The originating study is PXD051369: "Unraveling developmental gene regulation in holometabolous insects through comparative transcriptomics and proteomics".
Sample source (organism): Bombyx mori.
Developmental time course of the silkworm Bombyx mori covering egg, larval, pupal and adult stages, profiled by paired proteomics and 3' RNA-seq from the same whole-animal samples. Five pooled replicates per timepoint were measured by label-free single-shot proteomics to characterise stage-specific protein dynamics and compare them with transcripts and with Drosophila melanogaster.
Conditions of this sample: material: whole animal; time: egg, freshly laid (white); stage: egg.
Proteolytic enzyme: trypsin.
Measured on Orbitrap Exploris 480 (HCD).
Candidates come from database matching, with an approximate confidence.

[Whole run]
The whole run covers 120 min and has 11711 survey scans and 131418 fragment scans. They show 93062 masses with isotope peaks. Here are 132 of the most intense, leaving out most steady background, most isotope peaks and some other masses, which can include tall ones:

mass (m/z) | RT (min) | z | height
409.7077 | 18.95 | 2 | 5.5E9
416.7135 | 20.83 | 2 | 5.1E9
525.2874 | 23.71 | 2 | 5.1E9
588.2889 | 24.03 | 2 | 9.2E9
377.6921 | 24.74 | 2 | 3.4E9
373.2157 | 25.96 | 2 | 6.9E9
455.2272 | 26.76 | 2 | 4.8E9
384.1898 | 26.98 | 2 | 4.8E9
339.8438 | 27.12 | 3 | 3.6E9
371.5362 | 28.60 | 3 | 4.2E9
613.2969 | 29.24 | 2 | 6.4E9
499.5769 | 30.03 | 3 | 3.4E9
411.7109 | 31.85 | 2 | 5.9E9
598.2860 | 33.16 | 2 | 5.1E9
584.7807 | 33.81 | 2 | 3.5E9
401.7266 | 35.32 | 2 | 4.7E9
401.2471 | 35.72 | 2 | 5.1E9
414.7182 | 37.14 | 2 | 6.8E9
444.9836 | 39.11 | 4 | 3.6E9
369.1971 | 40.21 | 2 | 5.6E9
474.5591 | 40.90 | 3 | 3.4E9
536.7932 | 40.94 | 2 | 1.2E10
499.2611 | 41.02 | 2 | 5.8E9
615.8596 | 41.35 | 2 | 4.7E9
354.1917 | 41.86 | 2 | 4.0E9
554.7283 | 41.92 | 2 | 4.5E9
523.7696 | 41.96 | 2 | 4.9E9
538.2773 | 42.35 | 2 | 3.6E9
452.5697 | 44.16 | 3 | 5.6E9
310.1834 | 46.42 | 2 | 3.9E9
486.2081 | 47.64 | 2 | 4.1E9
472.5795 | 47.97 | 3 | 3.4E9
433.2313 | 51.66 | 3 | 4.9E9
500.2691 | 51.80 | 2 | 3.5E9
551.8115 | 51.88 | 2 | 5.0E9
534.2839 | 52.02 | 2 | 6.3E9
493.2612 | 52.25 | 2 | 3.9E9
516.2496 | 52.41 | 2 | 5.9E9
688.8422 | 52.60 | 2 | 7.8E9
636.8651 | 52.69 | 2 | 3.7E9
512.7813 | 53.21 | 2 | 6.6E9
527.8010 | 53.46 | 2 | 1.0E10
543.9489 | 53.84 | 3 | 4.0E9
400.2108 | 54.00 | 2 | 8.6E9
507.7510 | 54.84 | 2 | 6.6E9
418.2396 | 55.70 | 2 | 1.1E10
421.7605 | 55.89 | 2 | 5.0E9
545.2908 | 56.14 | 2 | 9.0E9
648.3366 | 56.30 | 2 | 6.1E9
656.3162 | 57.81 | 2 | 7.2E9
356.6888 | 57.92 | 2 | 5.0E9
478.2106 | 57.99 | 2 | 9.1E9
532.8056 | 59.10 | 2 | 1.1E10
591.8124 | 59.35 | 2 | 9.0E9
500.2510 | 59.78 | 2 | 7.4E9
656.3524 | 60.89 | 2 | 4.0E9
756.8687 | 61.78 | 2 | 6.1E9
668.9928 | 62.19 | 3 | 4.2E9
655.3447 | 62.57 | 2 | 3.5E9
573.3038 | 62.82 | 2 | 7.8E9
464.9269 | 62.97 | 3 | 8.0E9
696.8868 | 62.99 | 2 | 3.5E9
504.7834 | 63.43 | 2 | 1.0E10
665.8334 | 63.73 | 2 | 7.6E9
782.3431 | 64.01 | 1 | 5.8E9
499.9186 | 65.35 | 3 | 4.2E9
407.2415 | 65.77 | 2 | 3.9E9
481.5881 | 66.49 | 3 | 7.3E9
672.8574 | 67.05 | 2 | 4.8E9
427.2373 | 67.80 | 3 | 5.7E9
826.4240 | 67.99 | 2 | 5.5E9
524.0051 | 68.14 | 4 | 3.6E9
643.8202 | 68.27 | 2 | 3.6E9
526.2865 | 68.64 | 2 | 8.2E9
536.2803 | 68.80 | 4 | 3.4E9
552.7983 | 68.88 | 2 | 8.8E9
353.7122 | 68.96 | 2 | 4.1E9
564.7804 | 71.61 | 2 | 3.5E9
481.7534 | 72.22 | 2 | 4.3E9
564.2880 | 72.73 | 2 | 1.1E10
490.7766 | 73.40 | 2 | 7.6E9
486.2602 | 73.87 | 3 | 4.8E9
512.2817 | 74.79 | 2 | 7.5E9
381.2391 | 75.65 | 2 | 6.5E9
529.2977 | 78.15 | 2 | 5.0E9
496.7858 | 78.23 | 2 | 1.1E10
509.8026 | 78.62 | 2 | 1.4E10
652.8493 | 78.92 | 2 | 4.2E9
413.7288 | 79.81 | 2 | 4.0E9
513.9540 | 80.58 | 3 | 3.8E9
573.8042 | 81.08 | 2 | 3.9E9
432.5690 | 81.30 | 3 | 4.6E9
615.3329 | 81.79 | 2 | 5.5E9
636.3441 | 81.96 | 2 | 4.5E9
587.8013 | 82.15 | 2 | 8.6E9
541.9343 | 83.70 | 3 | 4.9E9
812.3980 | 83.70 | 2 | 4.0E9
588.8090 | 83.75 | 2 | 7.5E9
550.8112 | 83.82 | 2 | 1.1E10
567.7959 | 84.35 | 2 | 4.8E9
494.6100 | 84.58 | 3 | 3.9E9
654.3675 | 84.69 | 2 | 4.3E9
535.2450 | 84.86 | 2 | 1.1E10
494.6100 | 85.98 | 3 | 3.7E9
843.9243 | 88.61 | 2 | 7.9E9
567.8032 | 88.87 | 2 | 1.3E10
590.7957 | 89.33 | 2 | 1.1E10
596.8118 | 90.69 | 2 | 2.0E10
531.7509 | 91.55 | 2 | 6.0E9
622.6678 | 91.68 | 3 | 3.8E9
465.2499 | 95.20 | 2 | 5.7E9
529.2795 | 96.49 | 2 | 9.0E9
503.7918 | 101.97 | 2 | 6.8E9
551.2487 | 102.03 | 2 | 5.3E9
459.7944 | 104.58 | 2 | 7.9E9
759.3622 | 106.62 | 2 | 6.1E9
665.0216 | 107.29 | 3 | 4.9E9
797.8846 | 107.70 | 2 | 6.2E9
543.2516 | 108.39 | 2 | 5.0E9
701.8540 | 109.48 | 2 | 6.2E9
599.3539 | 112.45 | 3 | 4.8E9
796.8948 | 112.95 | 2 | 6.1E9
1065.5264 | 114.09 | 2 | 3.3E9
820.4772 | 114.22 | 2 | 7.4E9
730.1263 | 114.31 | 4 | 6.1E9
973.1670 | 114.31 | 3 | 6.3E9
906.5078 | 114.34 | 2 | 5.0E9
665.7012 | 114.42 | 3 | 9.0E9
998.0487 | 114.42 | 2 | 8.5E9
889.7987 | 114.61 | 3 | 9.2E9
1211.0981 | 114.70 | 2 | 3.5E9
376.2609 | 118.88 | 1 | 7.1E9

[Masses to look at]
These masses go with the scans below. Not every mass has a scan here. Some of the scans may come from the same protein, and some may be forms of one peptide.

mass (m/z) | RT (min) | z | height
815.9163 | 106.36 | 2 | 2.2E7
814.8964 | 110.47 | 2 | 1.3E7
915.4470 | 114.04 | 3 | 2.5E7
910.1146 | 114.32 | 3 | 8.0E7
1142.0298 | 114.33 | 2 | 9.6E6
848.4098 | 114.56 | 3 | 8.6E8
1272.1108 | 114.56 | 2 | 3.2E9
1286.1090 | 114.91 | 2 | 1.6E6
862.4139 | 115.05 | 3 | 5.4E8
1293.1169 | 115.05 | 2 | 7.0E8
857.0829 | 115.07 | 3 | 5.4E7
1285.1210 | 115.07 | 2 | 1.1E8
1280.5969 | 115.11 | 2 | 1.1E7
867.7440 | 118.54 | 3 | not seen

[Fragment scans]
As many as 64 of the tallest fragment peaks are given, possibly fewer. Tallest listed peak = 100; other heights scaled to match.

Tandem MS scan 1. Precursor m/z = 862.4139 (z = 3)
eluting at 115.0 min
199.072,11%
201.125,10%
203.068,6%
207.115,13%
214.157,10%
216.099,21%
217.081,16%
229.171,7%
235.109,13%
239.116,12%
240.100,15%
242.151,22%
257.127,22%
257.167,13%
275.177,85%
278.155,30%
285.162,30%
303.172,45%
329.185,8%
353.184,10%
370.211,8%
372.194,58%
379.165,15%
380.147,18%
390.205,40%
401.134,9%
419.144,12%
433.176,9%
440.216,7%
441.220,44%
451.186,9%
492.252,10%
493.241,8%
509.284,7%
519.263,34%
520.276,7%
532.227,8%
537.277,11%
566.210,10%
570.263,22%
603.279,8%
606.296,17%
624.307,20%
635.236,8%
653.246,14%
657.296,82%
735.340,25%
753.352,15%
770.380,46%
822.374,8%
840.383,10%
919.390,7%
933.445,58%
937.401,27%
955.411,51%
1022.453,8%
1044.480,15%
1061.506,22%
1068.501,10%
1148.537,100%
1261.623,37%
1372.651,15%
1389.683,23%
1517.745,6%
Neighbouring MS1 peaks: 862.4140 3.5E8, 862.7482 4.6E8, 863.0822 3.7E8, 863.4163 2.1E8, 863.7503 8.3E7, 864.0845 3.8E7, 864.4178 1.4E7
Fragment annotation:
* 1148.537 = y9
* 275.177 = a2
* 657.296 = y5
* 933.445 = y7
* 372.194 = b3-H2O
* 955.411 = b8
* 770.380 = y6
* 303.172 = b2
* 441.220 = y3
* 390.205 = b3
* 1261.623 = y10
* 519.263 = b4-H2O
* 278.155 = y2
* 285.162 = b2-H2O
* 937.401 = b8-H2O
* 735.340 = b6-H2O
* 1389.683 = y11
* 257.127 = int(QQ)
* 570.263 = y4
* 242.151 = int(LQ)
* 1061.506 = y8
* 216.099 = int(SQ)
* 624.307 = b5
* 380.147 = int(SEY)
* 606.296 = b5-H2O
* 217.081 = int(SE)
* 753.352 = b6
* 1044.480 = y8-NH3
* 1372.651 = y11-NH3
* 379.165 = int(SQY)
* 207.115 = int(FS-CO)
* 235.109 = int(FS)
* 419.144 = int(SESD)
* 537.277 = b4
* 199.072 = int(SE-H2O)
* 214.157 = int(LQ-CO)
* 492.252 = int(LSQY)
* 201.125 = int(LS)
* 1068.501 = b9
* 840.383 = b7
* 451.186 = int(SFSE)
* 329.185 = int(QLS)
* 370.211 = int(LQQ)
* 822.374 = b7-H2O
* 203.068 = int(SD)
* 1517.745 = y12
Hits:
1. [+42.0106]-LFSFSESDLQQLSQYISEYMK (prob. 85%)
2. other (prob. 15%)
From: Vitellogenin (VG, Q27309)

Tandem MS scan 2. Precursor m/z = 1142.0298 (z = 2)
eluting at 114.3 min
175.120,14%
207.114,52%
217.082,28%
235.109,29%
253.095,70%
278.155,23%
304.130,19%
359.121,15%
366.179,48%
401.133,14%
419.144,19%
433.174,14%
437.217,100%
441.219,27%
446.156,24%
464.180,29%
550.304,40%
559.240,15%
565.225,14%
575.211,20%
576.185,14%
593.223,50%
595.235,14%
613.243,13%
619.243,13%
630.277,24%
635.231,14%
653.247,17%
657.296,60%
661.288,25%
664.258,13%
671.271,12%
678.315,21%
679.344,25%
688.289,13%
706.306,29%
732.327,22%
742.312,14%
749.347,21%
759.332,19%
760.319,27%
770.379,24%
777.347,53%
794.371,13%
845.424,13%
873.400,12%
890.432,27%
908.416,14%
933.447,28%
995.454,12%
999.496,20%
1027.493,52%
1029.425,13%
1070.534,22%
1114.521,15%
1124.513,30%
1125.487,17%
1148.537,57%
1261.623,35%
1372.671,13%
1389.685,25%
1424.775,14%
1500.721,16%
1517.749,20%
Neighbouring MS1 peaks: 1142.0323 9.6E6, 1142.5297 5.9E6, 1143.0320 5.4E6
Compared with scan 1, the neutral mass is about 302.17 Da lighter. Shared peaks include that scan's y3, y5, y6, y7, y9, y10, y11 and y12. Moved by the same mass: scan 1's b4 to 235.109 (b2 here), b8 to 653.247 (b6 here).
Fragment annotation:
* 657.296 = y5
* 1148.537 = y9
* 207.114 = a2
* 1261.623 = y10
* 235.109 = b2
* 933.447 = y7
* 441.219 = y3
* 1389.685 = y11
* 770.379 = y6
* 278.155 = y2
* 1517.749 = y12
* 419.144 = int(SESD)
* 304.130 = b3-H2O
* 653.247 = b6
* 1500.721 = y12-NH3
* 433.174 = b4-H2O
* 635.231 = b6-H2O
Hits:
1. SFSESDLQQLSQYISEYMK (prob. 99%)
From: Vitellogenin (VG, Q27309)

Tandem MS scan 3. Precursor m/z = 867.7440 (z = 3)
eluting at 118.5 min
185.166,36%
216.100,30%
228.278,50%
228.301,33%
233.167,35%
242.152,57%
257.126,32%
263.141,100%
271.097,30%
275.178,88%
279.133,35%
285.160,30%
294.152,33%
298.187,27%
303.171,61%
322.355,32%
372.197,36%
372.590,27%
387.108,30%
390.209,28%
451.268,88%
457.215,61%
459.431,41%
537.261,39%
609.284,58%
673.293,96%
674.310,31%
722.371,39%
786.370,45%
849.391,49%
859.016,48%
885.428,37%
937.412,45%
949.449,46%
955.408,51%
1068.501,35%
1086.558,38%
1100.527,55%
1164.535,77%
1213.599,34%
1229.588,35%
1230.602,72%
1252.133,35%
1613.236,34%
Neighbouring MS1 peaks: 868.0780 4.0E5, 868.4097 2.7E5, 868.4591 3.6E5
Against scan 1, this peptide measures about 15.99 Da heavier. The peaks in common include scan 1's b2, b3, b8 and b9. Moved by the same mass: that scan's y2 to 294.152, y3 to 457.215, y5 to 673.293, y6 to 786.370, y7 to 949.449.
Fragment annotation:
* 673.293 = y5
* 275.178 = a2
* 1164.535 = y9
* 303.171 = b2
* 457.215 = y3
* 955.408 = b8
* 949.449 = y7
* 786.370 = y6
* 937.412 = b8-H2O
* 537.261 = b4
* 372.197 = b3-H2O
* 1068.501 = b9
* 294.152 = y2
* 285.160 = b2-H2O
* 390.209 = b3
Hits:
1. [+42.0106]-LFSFSESDLQQLSQYISEYM[+15.9949]K (prob. 85%)
2. other (prob. 15%)
From: Vitellogenin (VG, Q27309)

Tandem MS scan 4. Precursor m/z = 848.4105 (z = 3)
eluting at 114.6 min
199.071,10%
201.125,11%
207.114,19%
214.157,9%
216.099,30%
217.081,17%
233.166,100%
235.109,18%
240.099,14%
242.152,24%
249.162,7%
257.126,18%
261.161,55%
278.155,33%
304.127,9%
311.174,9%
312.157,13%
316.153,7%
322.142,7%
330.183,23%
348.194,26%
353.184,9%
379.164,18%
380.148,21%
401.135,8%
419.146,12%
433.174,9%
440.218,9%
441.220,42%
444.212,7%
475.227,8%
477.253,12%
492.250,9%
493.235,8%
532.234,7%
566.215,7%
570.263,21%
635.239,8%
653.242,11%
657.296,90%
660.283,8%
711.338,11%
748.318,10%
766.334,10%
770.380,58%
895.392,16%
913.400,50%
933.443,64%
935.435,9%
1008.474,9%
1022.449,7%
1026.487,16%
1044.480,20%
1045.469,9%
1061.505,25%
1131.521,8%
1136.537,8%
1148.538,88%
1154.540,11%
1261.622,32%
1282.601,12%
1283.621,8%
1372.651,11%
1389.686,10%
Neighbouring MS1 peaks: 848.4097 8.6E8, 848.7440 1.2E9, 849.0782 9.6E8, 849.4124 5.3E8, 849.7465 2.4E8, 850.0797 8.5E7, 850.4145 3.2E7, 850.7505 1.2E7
Compared with scan 1, this peptide measures about 42.01 Da lighter. The peaks in common include scan 1's y4, y5, y6, y7, y8, y9, y10 and y11. Moved by the same mass: scan 1's b2 to 261.161, b3 to 348.194, b6 to 711.338, b8 to 913.400, b9 to 1026.487.
Fragment annotation:
* 233.166 = a2
* 657.296 = y5
* 1148.538 = y9
* 933.443 = y7
* 770.380 = y6
* 261.161 = b2
* 913.400 = b8
* 441.220 = y3
* 278.155 = y2
* 1261.622 = y10
* 216.099 = int(SQ)
* 348.194 = b3
* 1061.505 = y8
* 242.152 = int(LQ)
* 330.183 = b3-H2O
* 570.263 = y4
* 380.148 = int(SEY)
* 1044.480 = y8-NH3
* 207.114 = int(FS-CO)
* 379.164 = int(SQY)
* 235.109 = int(FS)
* 257.126 = int(QQ)
* 217.081 = int(SE)
* 1026.487 = b9
* 895.392 = b8-H2O
* 419.146 = int(SESD)
* 477.253 = b4-H2O
* 1282.601 = b11
* 1154.540 = b10
* 1372.651 = y11-NH3
* 201.125 = int(LS)
* 711.338 = b6
* 1389.686 = y11
* 199.071 = int(SE-H2O)
* 492.250 = int(LSQY)
* 1008.474 = b9-H2O
* 214.157 = int(LQ-CO)
* 493.235 = int(YISE)
* 1136.537 = b10-H2O
* 444.212 = int(SDLQ)
* 322.142 = int(SFS)
* 316.153 = int(SDL)
Hits:
1. LFSFSESDLQQLSQYISEYMK (prob. 99%)
From: Vitellogenin (VG, Q27309)

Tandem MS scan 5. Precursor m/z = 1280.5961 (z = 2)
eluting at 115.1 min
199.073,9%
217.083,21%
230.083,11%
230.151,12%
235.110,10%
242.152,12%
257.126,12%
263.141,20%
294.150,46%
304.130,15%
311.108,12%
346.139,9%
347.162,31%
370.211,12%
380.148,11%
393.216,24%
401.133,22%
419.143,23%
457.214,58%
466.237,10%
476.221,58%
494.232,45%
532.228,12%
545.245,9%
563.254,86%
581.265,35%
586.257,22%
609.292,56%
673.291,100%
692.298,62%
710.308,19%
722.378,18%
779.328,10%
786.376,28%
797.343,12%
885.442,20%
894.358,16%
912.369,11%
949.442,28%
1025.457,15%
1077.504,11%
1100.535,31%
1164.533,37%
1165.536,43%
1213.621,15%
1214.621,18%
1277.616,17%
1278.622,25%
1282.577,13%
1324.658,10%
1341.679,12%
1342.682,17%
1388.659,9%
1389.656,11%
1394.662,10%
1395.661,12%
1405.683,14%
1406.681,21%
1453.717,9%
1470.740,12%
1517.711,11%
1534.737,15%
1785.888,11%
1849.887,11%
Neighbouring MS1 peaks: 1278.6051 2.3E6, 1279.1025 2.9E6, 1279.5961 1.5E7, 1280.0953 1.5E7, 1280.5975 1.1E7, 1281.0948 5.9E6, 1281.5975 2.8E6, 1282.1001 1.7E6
Against scan 3, the neutral mass is about 41.03 Da lighter. The peaks in common include scan 3's y2, y3, y5, y6, y7 and y9.
Fragment annotation:
* 673.291 = y5
* 457.214 = y3
* 609.292 = y5-CH4SO
* 294.150 = y2
* 1165.536 = y9 M+1
* 1164.533 = y9
* 1100.535 = y9-CH4SO
* 949.442 = y7
* 786.376 = y6
* 1278.622 = y10 M+1
* 393.216 = y3-CH4SO
* 419.143 = int(SESD)
* 586.257 = y4
* 1406.681 = y11 M+1
* 885.442 = y7-CH4SO
* 1214.621 = y10-CH4SO M+1
* 722.378 = y6-CH4SO
* 1277.616 = y10
* 1342.682 = y11-CH4SO M+1
* 1213.621 = y10-CH4SO
* 1534.737 = y12
* 1405.683 = y11
* 1341.679 = y11-CH4SO
* 230.151 = y2-CH4SO
* 1389.656 = y11-NH3 M+1
* 1517.711 = y12-NH3
* 380.148 = int(SEY)
* 1849.887 = y15
* 1077.504 = y8
* 1388.659 = y11-NH3
Hits:
1. LFSFSESDLQ[+0.9840]QLSQYISEYM[+15.9949]K (prob. 60%)
2. LFSFSESDLQQ[+0.9840]LSQYISEYM[+15.9949]K (prob. 35%)
From: Vitellogenin (VG, Q27309)

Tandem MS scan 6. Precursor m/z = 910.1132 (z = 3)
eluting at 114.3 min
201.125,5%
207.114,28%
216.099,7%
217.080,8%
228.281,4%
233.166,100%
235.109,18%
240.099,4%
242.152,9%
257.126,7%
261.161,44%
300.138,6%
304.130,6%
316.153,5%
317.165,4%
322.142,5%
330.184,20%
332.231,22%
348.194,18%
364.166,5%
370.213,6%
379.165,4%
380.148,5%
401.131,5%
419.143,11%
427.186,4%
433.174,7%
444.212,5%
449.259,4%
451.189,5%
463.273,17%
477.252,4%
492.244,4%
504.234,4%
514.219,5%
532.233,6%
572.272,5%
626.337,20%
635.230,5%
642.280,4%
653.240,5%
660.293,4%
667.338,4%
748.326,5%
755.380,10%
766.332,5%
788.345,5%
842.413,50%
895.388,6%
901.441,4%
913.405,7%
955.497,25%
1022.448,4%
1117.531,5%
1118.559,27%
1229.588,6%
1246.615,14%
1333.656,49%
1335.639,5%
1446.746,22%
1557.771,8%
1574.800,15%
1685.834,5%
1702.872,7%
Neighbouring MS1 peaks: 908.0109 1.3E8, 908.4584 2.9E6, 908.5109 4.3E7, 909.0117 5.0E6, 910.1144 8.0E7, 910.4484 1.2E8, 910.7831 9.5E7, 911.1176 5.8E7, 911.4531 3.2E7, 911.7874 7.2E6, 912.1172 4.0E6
Compared with scan 4, the neutral mass is about 185.11 Da heavier. Recurring here: scan 4's b2, b3 and b8. Shifted by that mass: scan 4's y2 to 463.273 (y3 here), y3 to 626.337 (y4 here), y4 to 755.380 (y5 here), y5 to 842.413 (y6 here), y6 to 955.497 (y7 here).
Fragment annotation:
* 233.166 = a2
* 842.413 = y6
* 1333.656 = y10
* 261.161 = b2
* 207.114 = int(FS-CO)
* 1118.559 = y8
* 955.497 = y7
* 1446.746 = y11
* 332.231 = y2
* 626.337 = y4
* 330.184 = b3-H2O
* 235.109 = int(FS)
* 348.194 = b3
* 463.273 = y3
* 1574.800 = y12
* 1246.615 = y9
* 419.143 = int(SESD)
* 755.380 = y5
* 242.152 = int(LQ)
* 1557.771 = y12-NH3
* 257.126 = int(QQ)
* 216.099 = int(SQ)
* 1702.872 = y13
* 913.405 = b8
* 304.130 = int(SFS-H2O)
* 370.213 = int(LQQ)
* 895.388 = b8-H2O
* 1229.588 = y9-NH3
* 322.142 = int(SFS)
* 380.148 = int(SEY)
* 1685.834 = y13-NH3
* 201.125 = int(LS)
* 444.212 = int(SDLQ)
* 451.189 = int(SFSE)
* 316.153 = int(SDL)
* 379.165 = int(SQY)
* 477.252 = b4-H2O
* 317.165 = int(MK[+57.0215])
Hits:
1. LFSFSESDLQQLSQYISEYMK[+57.0215]K (prob. 70%)
2. other (prob. 30%)
From: Vitellogenin (VG, Q27309), if the peptide is right

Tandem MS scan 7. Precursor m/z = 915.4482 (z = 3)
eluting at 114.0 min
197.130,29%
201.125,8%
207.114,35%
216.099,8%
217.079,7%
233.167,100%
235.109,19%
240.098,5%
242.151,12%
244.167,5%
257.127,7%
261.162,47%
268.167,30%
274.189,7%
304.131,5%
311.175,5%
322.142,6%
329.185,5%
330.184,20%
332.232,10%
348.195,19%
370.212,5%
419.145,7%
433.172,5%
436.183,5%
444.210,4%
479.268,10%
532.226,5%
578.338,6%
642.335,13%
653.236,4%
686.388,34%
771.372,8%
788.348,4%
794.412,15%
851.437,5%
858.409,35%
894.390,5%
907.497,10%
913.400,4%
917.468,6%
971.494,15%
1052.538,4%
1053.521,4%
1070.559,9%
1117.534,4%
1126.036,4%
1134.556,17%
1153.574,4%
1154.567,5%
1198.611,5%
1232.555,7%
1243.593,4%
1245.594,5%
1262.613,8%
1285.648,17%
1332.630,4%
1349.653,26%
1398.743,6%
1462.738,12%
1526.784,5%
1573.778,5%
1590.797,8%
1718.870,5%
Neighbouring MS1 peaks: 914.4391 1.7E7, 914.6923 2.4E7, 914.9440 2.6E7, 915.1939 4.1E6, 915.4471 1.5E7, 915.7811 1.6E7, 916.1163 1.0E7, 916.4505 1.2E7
Compared with scan 4, this peptide measures about 201.11 Da heavier. Recurring here: scan 4's b2, b3 and b8. Moved by the same mass: that scan's y2 to 479.268 (y3 here), y3 to 642.335 (y4 here), y4 to 771.372 (y5 here), y5 to 858.409 (y6 here), y6 to 971.494 (y7 here).
Fragment annotation:
* 233.167 = a2
* 261.162 = b2
* 207.114 = int(FS-CO)
* 858.409 = y6
* 1349.653 = y10
* 330.184 = b3-H2O
* 235.109 = int(FS)
* 348.195 = b3
* 1134.556 = y8
* 1285.648 = y10-CH4SO
* 971.494 = y7
* 794.412 = y6-CH4SO
* 642.335 = y4
* 1462.738 = y11
* 242.151 = int(LQ)
* 332.232 = y2
* 907.497 = y7-CH4SO
* 479.268 = y3
* 1070.559 = y8-CH4SO
* 201.125 = int(LS)
* 1590.797 = y12
* 216.099 = int(SQ)
* 1262.613 = y9
* 771.372 = y5
* 419.145 = int(SESD)
* 257.127 = int(QQ)
* 1398.743 = y11-CH4SO
* 578.338 = y4-CH4SO
* 322.142 = int(SFS)
* 1245.594 = y9-NH3
* 304.131 = int(SFS-H2O)
* 1573.778 = y12-NH3
* 329.185 = int(QLS)
* 311.175 = int(QLS-H2O)
* 370.212 = int(LQQ)
* 1718.870 = y13
* 444.210 = int(SDLQ)
* 913.400 = b8
* 1117.534 = y8-NH3
* 1332.630 = y10-NH3
Hits:
1. LFSFSESDLQQLSQYISEYM[+15.9949]K[+57.0215]K (prob. 70%)
2. LFSFSESDLQQLSQYISEYM[+15.9949]KK[+57.0215] (prob. 5%)
3. other (prob. 25%)
From: Vitellogenin (VG, Q27309), if the peptide is right

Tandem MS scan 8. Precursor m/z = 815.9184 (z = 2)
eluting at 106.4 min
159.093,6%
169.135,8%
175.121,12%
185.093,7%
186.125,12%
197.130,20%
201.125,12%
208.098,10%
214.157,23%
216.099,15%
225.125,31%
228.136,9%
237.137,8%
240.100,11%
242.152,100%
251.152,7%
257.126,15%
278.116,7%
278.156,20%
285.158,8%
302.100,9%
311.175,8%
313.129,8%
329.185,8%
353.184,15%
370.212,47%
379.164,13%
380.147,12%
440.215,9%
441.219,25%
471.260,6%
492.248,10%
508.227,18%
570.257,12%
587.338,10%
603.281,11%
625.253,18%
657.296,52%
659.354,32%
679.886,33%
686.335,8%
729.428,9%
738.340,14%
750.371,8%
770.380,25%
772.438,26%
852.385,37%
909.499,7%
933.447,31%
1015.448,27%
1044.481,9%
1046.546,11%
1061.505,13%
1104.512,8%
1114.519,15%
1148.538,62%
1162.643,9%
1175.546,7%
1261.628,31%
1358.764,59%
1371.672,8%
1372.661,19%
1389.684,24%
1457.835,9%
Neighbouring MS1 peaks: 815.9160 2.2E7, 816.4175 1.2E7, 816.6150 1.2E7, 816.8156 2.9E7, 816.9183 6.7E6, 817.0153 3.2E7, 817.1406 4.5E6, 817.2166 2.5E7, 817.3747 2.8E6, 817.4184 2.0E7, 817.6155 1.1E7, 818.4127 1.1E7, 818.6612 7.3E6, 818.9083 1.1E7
Relative to scan 2, the neutral mass is about 652.22 Da lighter. Recurring here: scan 2's y2, y3, y5, y6, y7, y9, y10 and y11.
Fragment annotation:
* 242.152 = b2
* 1148.538 = y9
* 657.296 = y5
* 370.212 = b3
* 933.447 = y7
* 1261.628 = y10
* 225.125 = b2-NH3
* 770.380 = y6
* 441.219 = y3
* 1389.684 = y11
* 214.157 = a2
* 278.156 = y2
* 1372.661 = y11-NH3
* 216.099 = int(SQ)
* 353.184 = b3-NH3
* 257.126 = int(QQ)
* 1061.505 = y8
* 379.164 = int(SQY)
* 201.125 = int(LS)
* 380.147 = int(SEY)
* 492.248 = int(LSQY)
* 1044.481 = y8-NH3
* 311.175 = int(QLS-H2O)
* 329.185 = int(QLS)
* 1371.672 = y11-H2O
* 686.335 = y11-H2O^2+
* 750.371 = y12-H2O^2+
Hits:
1. LQQLSQYISEYMK (prob. 99%)
From: Vitellogenin (VG, Q27309)

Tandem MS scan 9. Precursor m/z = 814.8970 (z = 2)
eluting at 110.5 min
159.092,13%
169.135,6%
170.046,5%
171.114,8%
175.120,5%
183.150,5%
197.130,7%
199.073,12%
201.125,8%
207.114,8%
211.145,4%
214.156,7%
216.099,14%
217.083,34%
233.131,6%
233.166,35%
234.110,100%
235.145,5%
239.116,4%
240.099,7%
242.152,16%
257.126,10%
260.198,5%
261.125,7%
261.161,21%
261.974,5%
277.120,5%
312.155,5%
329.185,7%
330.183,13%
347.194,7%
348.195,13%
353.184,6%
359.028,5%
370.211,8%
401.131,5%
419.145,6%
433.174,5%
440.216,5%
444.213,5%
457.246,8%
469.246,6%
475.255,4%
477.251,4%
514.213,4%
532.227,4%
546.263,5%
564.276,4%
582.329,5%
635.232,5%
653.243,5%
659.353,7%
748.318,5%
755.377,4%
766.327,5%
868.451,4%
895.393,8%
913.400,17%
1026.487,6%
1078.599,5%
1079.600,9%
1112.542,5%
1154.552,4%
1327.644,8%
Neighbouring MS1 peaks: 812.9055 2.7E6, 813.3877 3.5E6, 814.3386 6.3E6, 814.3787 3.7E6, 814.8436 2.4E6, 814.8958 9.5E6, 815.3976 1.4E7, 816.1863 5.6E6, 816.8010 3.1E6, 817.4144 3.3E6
Compared with scan 4, the neutral mass is about 914.43 Da lighter. The peaks in common include that scan's b2, b3, b8, b9 and b10. Moved by the same mass: scan 4's y9 to 234.110 (y2 here), y10 to 347.194 (y3 here), y11 to 475.255 (y4 here).
Fragment annotation:
* 234.110 = y2
* 233.166 = a2
* 217.083 = y2-NH3
* 261.161 = b2
* 913.400 = b8
* 242.152 = int(LQ)
* 216.099 = y2-H2O
* 330.183 = b3-H2O
* 348.195 = b3
* 257.126 = int(QQ)
* 201.125 = int(LS)
* 457.246 = y4-H2O
* 895.393 = b8-H2O
* 370.211 = int(LQQ)
* 214.156 = int(LQ-CO)
* 347.194 = y3
* 329.185 = y3-H2O
* 419.145 = int(SESD)
* 1026.487 = b9
* 444.213 = int(SDLQ)
* 477.251 = b4-H2O
* 1154.552 = b10
* 475.255 = y4
Hits:
1. LFSFSESDLQQLSQ (prob. 99%)
From: Vitellogenin (VG, Q27309)

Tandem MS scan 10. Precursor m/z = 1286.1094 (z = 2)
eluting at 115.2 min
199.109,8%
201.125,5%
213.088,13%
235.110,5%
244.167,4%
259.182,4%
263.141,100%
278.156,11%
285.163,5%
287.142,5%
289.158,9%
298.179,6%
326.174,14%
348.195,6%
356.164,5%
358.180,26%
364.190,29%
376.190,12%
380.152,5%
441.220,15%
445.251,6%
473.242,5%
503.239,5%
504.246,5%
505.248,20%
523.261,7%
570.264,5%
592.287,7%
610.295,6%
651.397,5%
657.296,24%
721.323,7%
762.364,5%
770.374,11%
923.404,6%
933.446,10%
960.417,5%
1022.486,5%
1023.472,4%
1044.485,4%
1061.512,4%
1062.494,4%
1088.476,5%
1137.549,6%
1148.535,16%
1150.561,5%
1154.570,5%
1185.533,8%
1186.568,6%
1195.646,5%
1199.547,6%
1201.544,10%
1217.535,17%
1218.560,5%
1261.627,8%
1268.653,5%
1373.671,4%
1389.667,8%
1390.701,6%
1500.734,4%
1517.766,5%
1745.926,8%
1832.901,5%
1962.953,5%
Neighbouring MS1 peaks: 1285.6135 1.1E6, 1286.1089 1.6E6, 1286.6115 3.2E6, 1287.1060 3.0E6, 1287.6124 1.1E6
Against scan 4, this peptide measures about 27.99 Da heavier. Shared peaks include scan 4's y4, y5, y6, y7, y8, y9, y10 and y11. Moved by the same mass: that scan's b2 to 289.158, b3 to 376.190.
Fragment annotation:
* 364.190 = int(YIS)
* 358.180 = b3-H2O
* 657.296 = y5
* 505.248 = b4-H2O
* 1148.535 = y9
* 441.220 = y3
* 376.190 = b3
* 770.374 = y6
* 278.156 = y2
* 933.446 = y7
* 289.158 = b2
* 1261.627 = y10
* 1389.667 = y11
* 721.323 = b6-H2O
* 523.261 = b4
* 592.287 = b5-H2O
* 610.295 = b5
* 348.195 = a3
* 1832.901 = y15
* 380.152 = int(SEY)
* 1517.766 = y12
* 570.264 = y4
* 1500.734 = y12-NH3
* 1044.485 = y8-NH3
* 1061.512 = y8
Hits:
1. [+27.9949]-LFSFSESDLQQLSQYISEYMK (prob. 85%)
2. other (prob. 15%)
From: Vitellogenin (VG, Q27309)

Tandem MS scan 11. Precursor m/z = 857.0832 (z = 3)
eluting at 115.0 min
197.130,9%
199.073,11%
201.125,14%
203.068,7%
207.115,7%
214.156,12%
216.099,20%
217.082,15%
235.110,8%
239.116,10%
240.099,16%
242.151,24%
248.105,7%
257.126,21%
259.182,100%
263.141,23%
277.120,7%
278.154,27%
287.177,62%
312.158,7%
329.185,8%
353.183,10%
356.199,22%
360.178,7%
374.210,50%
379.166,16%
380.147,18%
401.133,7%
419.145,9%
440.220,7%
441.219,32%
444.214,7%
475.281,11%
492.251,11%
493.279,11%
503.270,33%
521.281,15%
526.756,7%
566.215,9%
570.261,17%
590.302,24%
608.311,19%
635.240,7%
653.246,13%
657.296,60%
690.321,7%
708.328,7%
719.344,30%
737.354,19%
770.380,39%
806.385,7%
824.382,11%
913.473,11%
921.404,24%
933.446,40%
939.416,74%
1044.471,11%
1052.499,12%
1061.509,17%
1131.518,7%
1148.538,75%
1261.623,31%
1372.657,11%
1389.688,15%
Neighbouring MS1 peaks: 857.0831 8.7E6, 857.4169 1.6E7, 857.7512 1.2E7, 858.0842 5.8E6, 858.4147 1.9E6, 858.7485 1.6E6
Relative to scan 4, the neutral mass is about 26.02 Da heavier. Shared peaks include scan 4's y4, y5, y6, y7, y8, y9, y10 and y11. Moved by the same mass: that scan's b2 to 287.177, b3 to 374.210, b6 to 737.354, b8 to 939.416, b9 to 1052.499.
Fragment annotation:
* 259.182 = a2
* 1148.538 = y9
* 939.416 = b8
* 287.177 = b2
* 657.296 = y5
* 374.210 = b3
* 933.446 = y7
* 770.380 = y6
* 503.270 = b4-H2O
* 441.219 = y3
* 1261.623 = y10
* 719.344 = b6-H2O
* 278.154 = y2
* 921.404 = b8-H2O
* 242.151 = int(LQ)
* 590.302 = b5-H2O
* 356.199 = b3-H2O
* 257.126 = int(QQ)
* 216.099 = int(SQ)
* 737.354 = b6
* 608.311 = b5
* 380.147 = int(SEY)
* 570.261 = y4
* 1061.509 = y8
* 379.166 = int(SQY)
* 217.082 = int(SE)
* 521.281 = b4
* 1389.688 = y11
* 201.125 = int(LS)
* 1052.499 = b9
* 214.156 = int(LQ-CO)
* 492.251 = int(LSQY)
* 824.382 = b7
* 1044.471 = y8-NH3
* 199.073 = int(SE-H2O)
* 1372.657 = y11-NH3
* 419.145 = int(SESD)
* 235.110 = int(FS)
* 329.185 = int(QLS)
* 207.115 = int(FS-CO)
* 203.068 = int(SD)
* 806.385 = b7-H2O
* 277.120 = y4-NH3^2+
* 1131.518 = y9-NH3
* 444.214 = int(SDLQ)
Hits:
1. [+26.0157]-LFSFSESDLQQLSQYISEYMK (prob. 90%)
From: Vitellogenin (VG, Q27309)

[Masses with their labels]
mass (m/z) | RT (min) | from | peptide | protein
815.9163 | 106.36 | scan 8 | LQQLSQYISEYMK | VG
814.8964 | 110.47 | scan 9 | LFSFSESDLQQLSQ | VG
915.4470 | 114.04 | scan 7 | LFSFSESDLQQLSQYISEYM[+15.9949]K[+57.0215]K (uncertain) | VG, if the peptide is right
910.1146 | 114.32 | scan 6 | LFSFSESDLQQLSQYISEYMK[+57.0215]K (uncertain) | VG, if the peptide is right
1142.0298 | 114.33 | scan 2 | SFSESDLQQLSQYISEYMK | VG
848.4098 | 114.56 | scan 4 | LFSFSESDLQQLSQYISEYMK | VG
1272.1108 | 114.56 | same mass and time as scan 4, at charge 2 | LFSFSESDLQQLSQYISEYMK | VG
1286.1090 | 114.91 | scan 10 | [+27.9949]-LFSFSESDLQQLSQYISEYMK | VG
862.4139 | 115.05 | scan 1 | [+42.0106]-LFSFSESDLQQLSQYISEYMK | VG
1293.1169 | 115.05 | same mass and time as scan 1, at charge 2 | [+42.0106]-LFSFSESDLQQLSQYISEYMK | VG
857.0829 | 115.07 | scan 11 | [+26.0157]-LFSFSESDLQQLSQYISEYMK | VG
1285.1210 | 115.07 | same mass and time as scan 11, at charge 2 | [+26.0157]-LFSFSESDLQQLSQYISEYMK | VG
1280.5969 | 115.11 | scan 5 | LFSFSESDLQ[+0.9840]QLSQYISEYM[+15.9949]K (site uncertain) | VG
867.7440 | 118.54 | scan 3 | [+42.0106]-LFSFSESDLQQLSQYISEYM[+15.9949]K | VG

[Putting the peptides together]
- Scans 1, 2, 3, 4, 5, 8, 9, 10 and 11: 4 peptides of Vitellogenin (VG, Q27309). These scans cover residues 892-912 of its 1782 residues. Scans 6 and 7 may belong here too.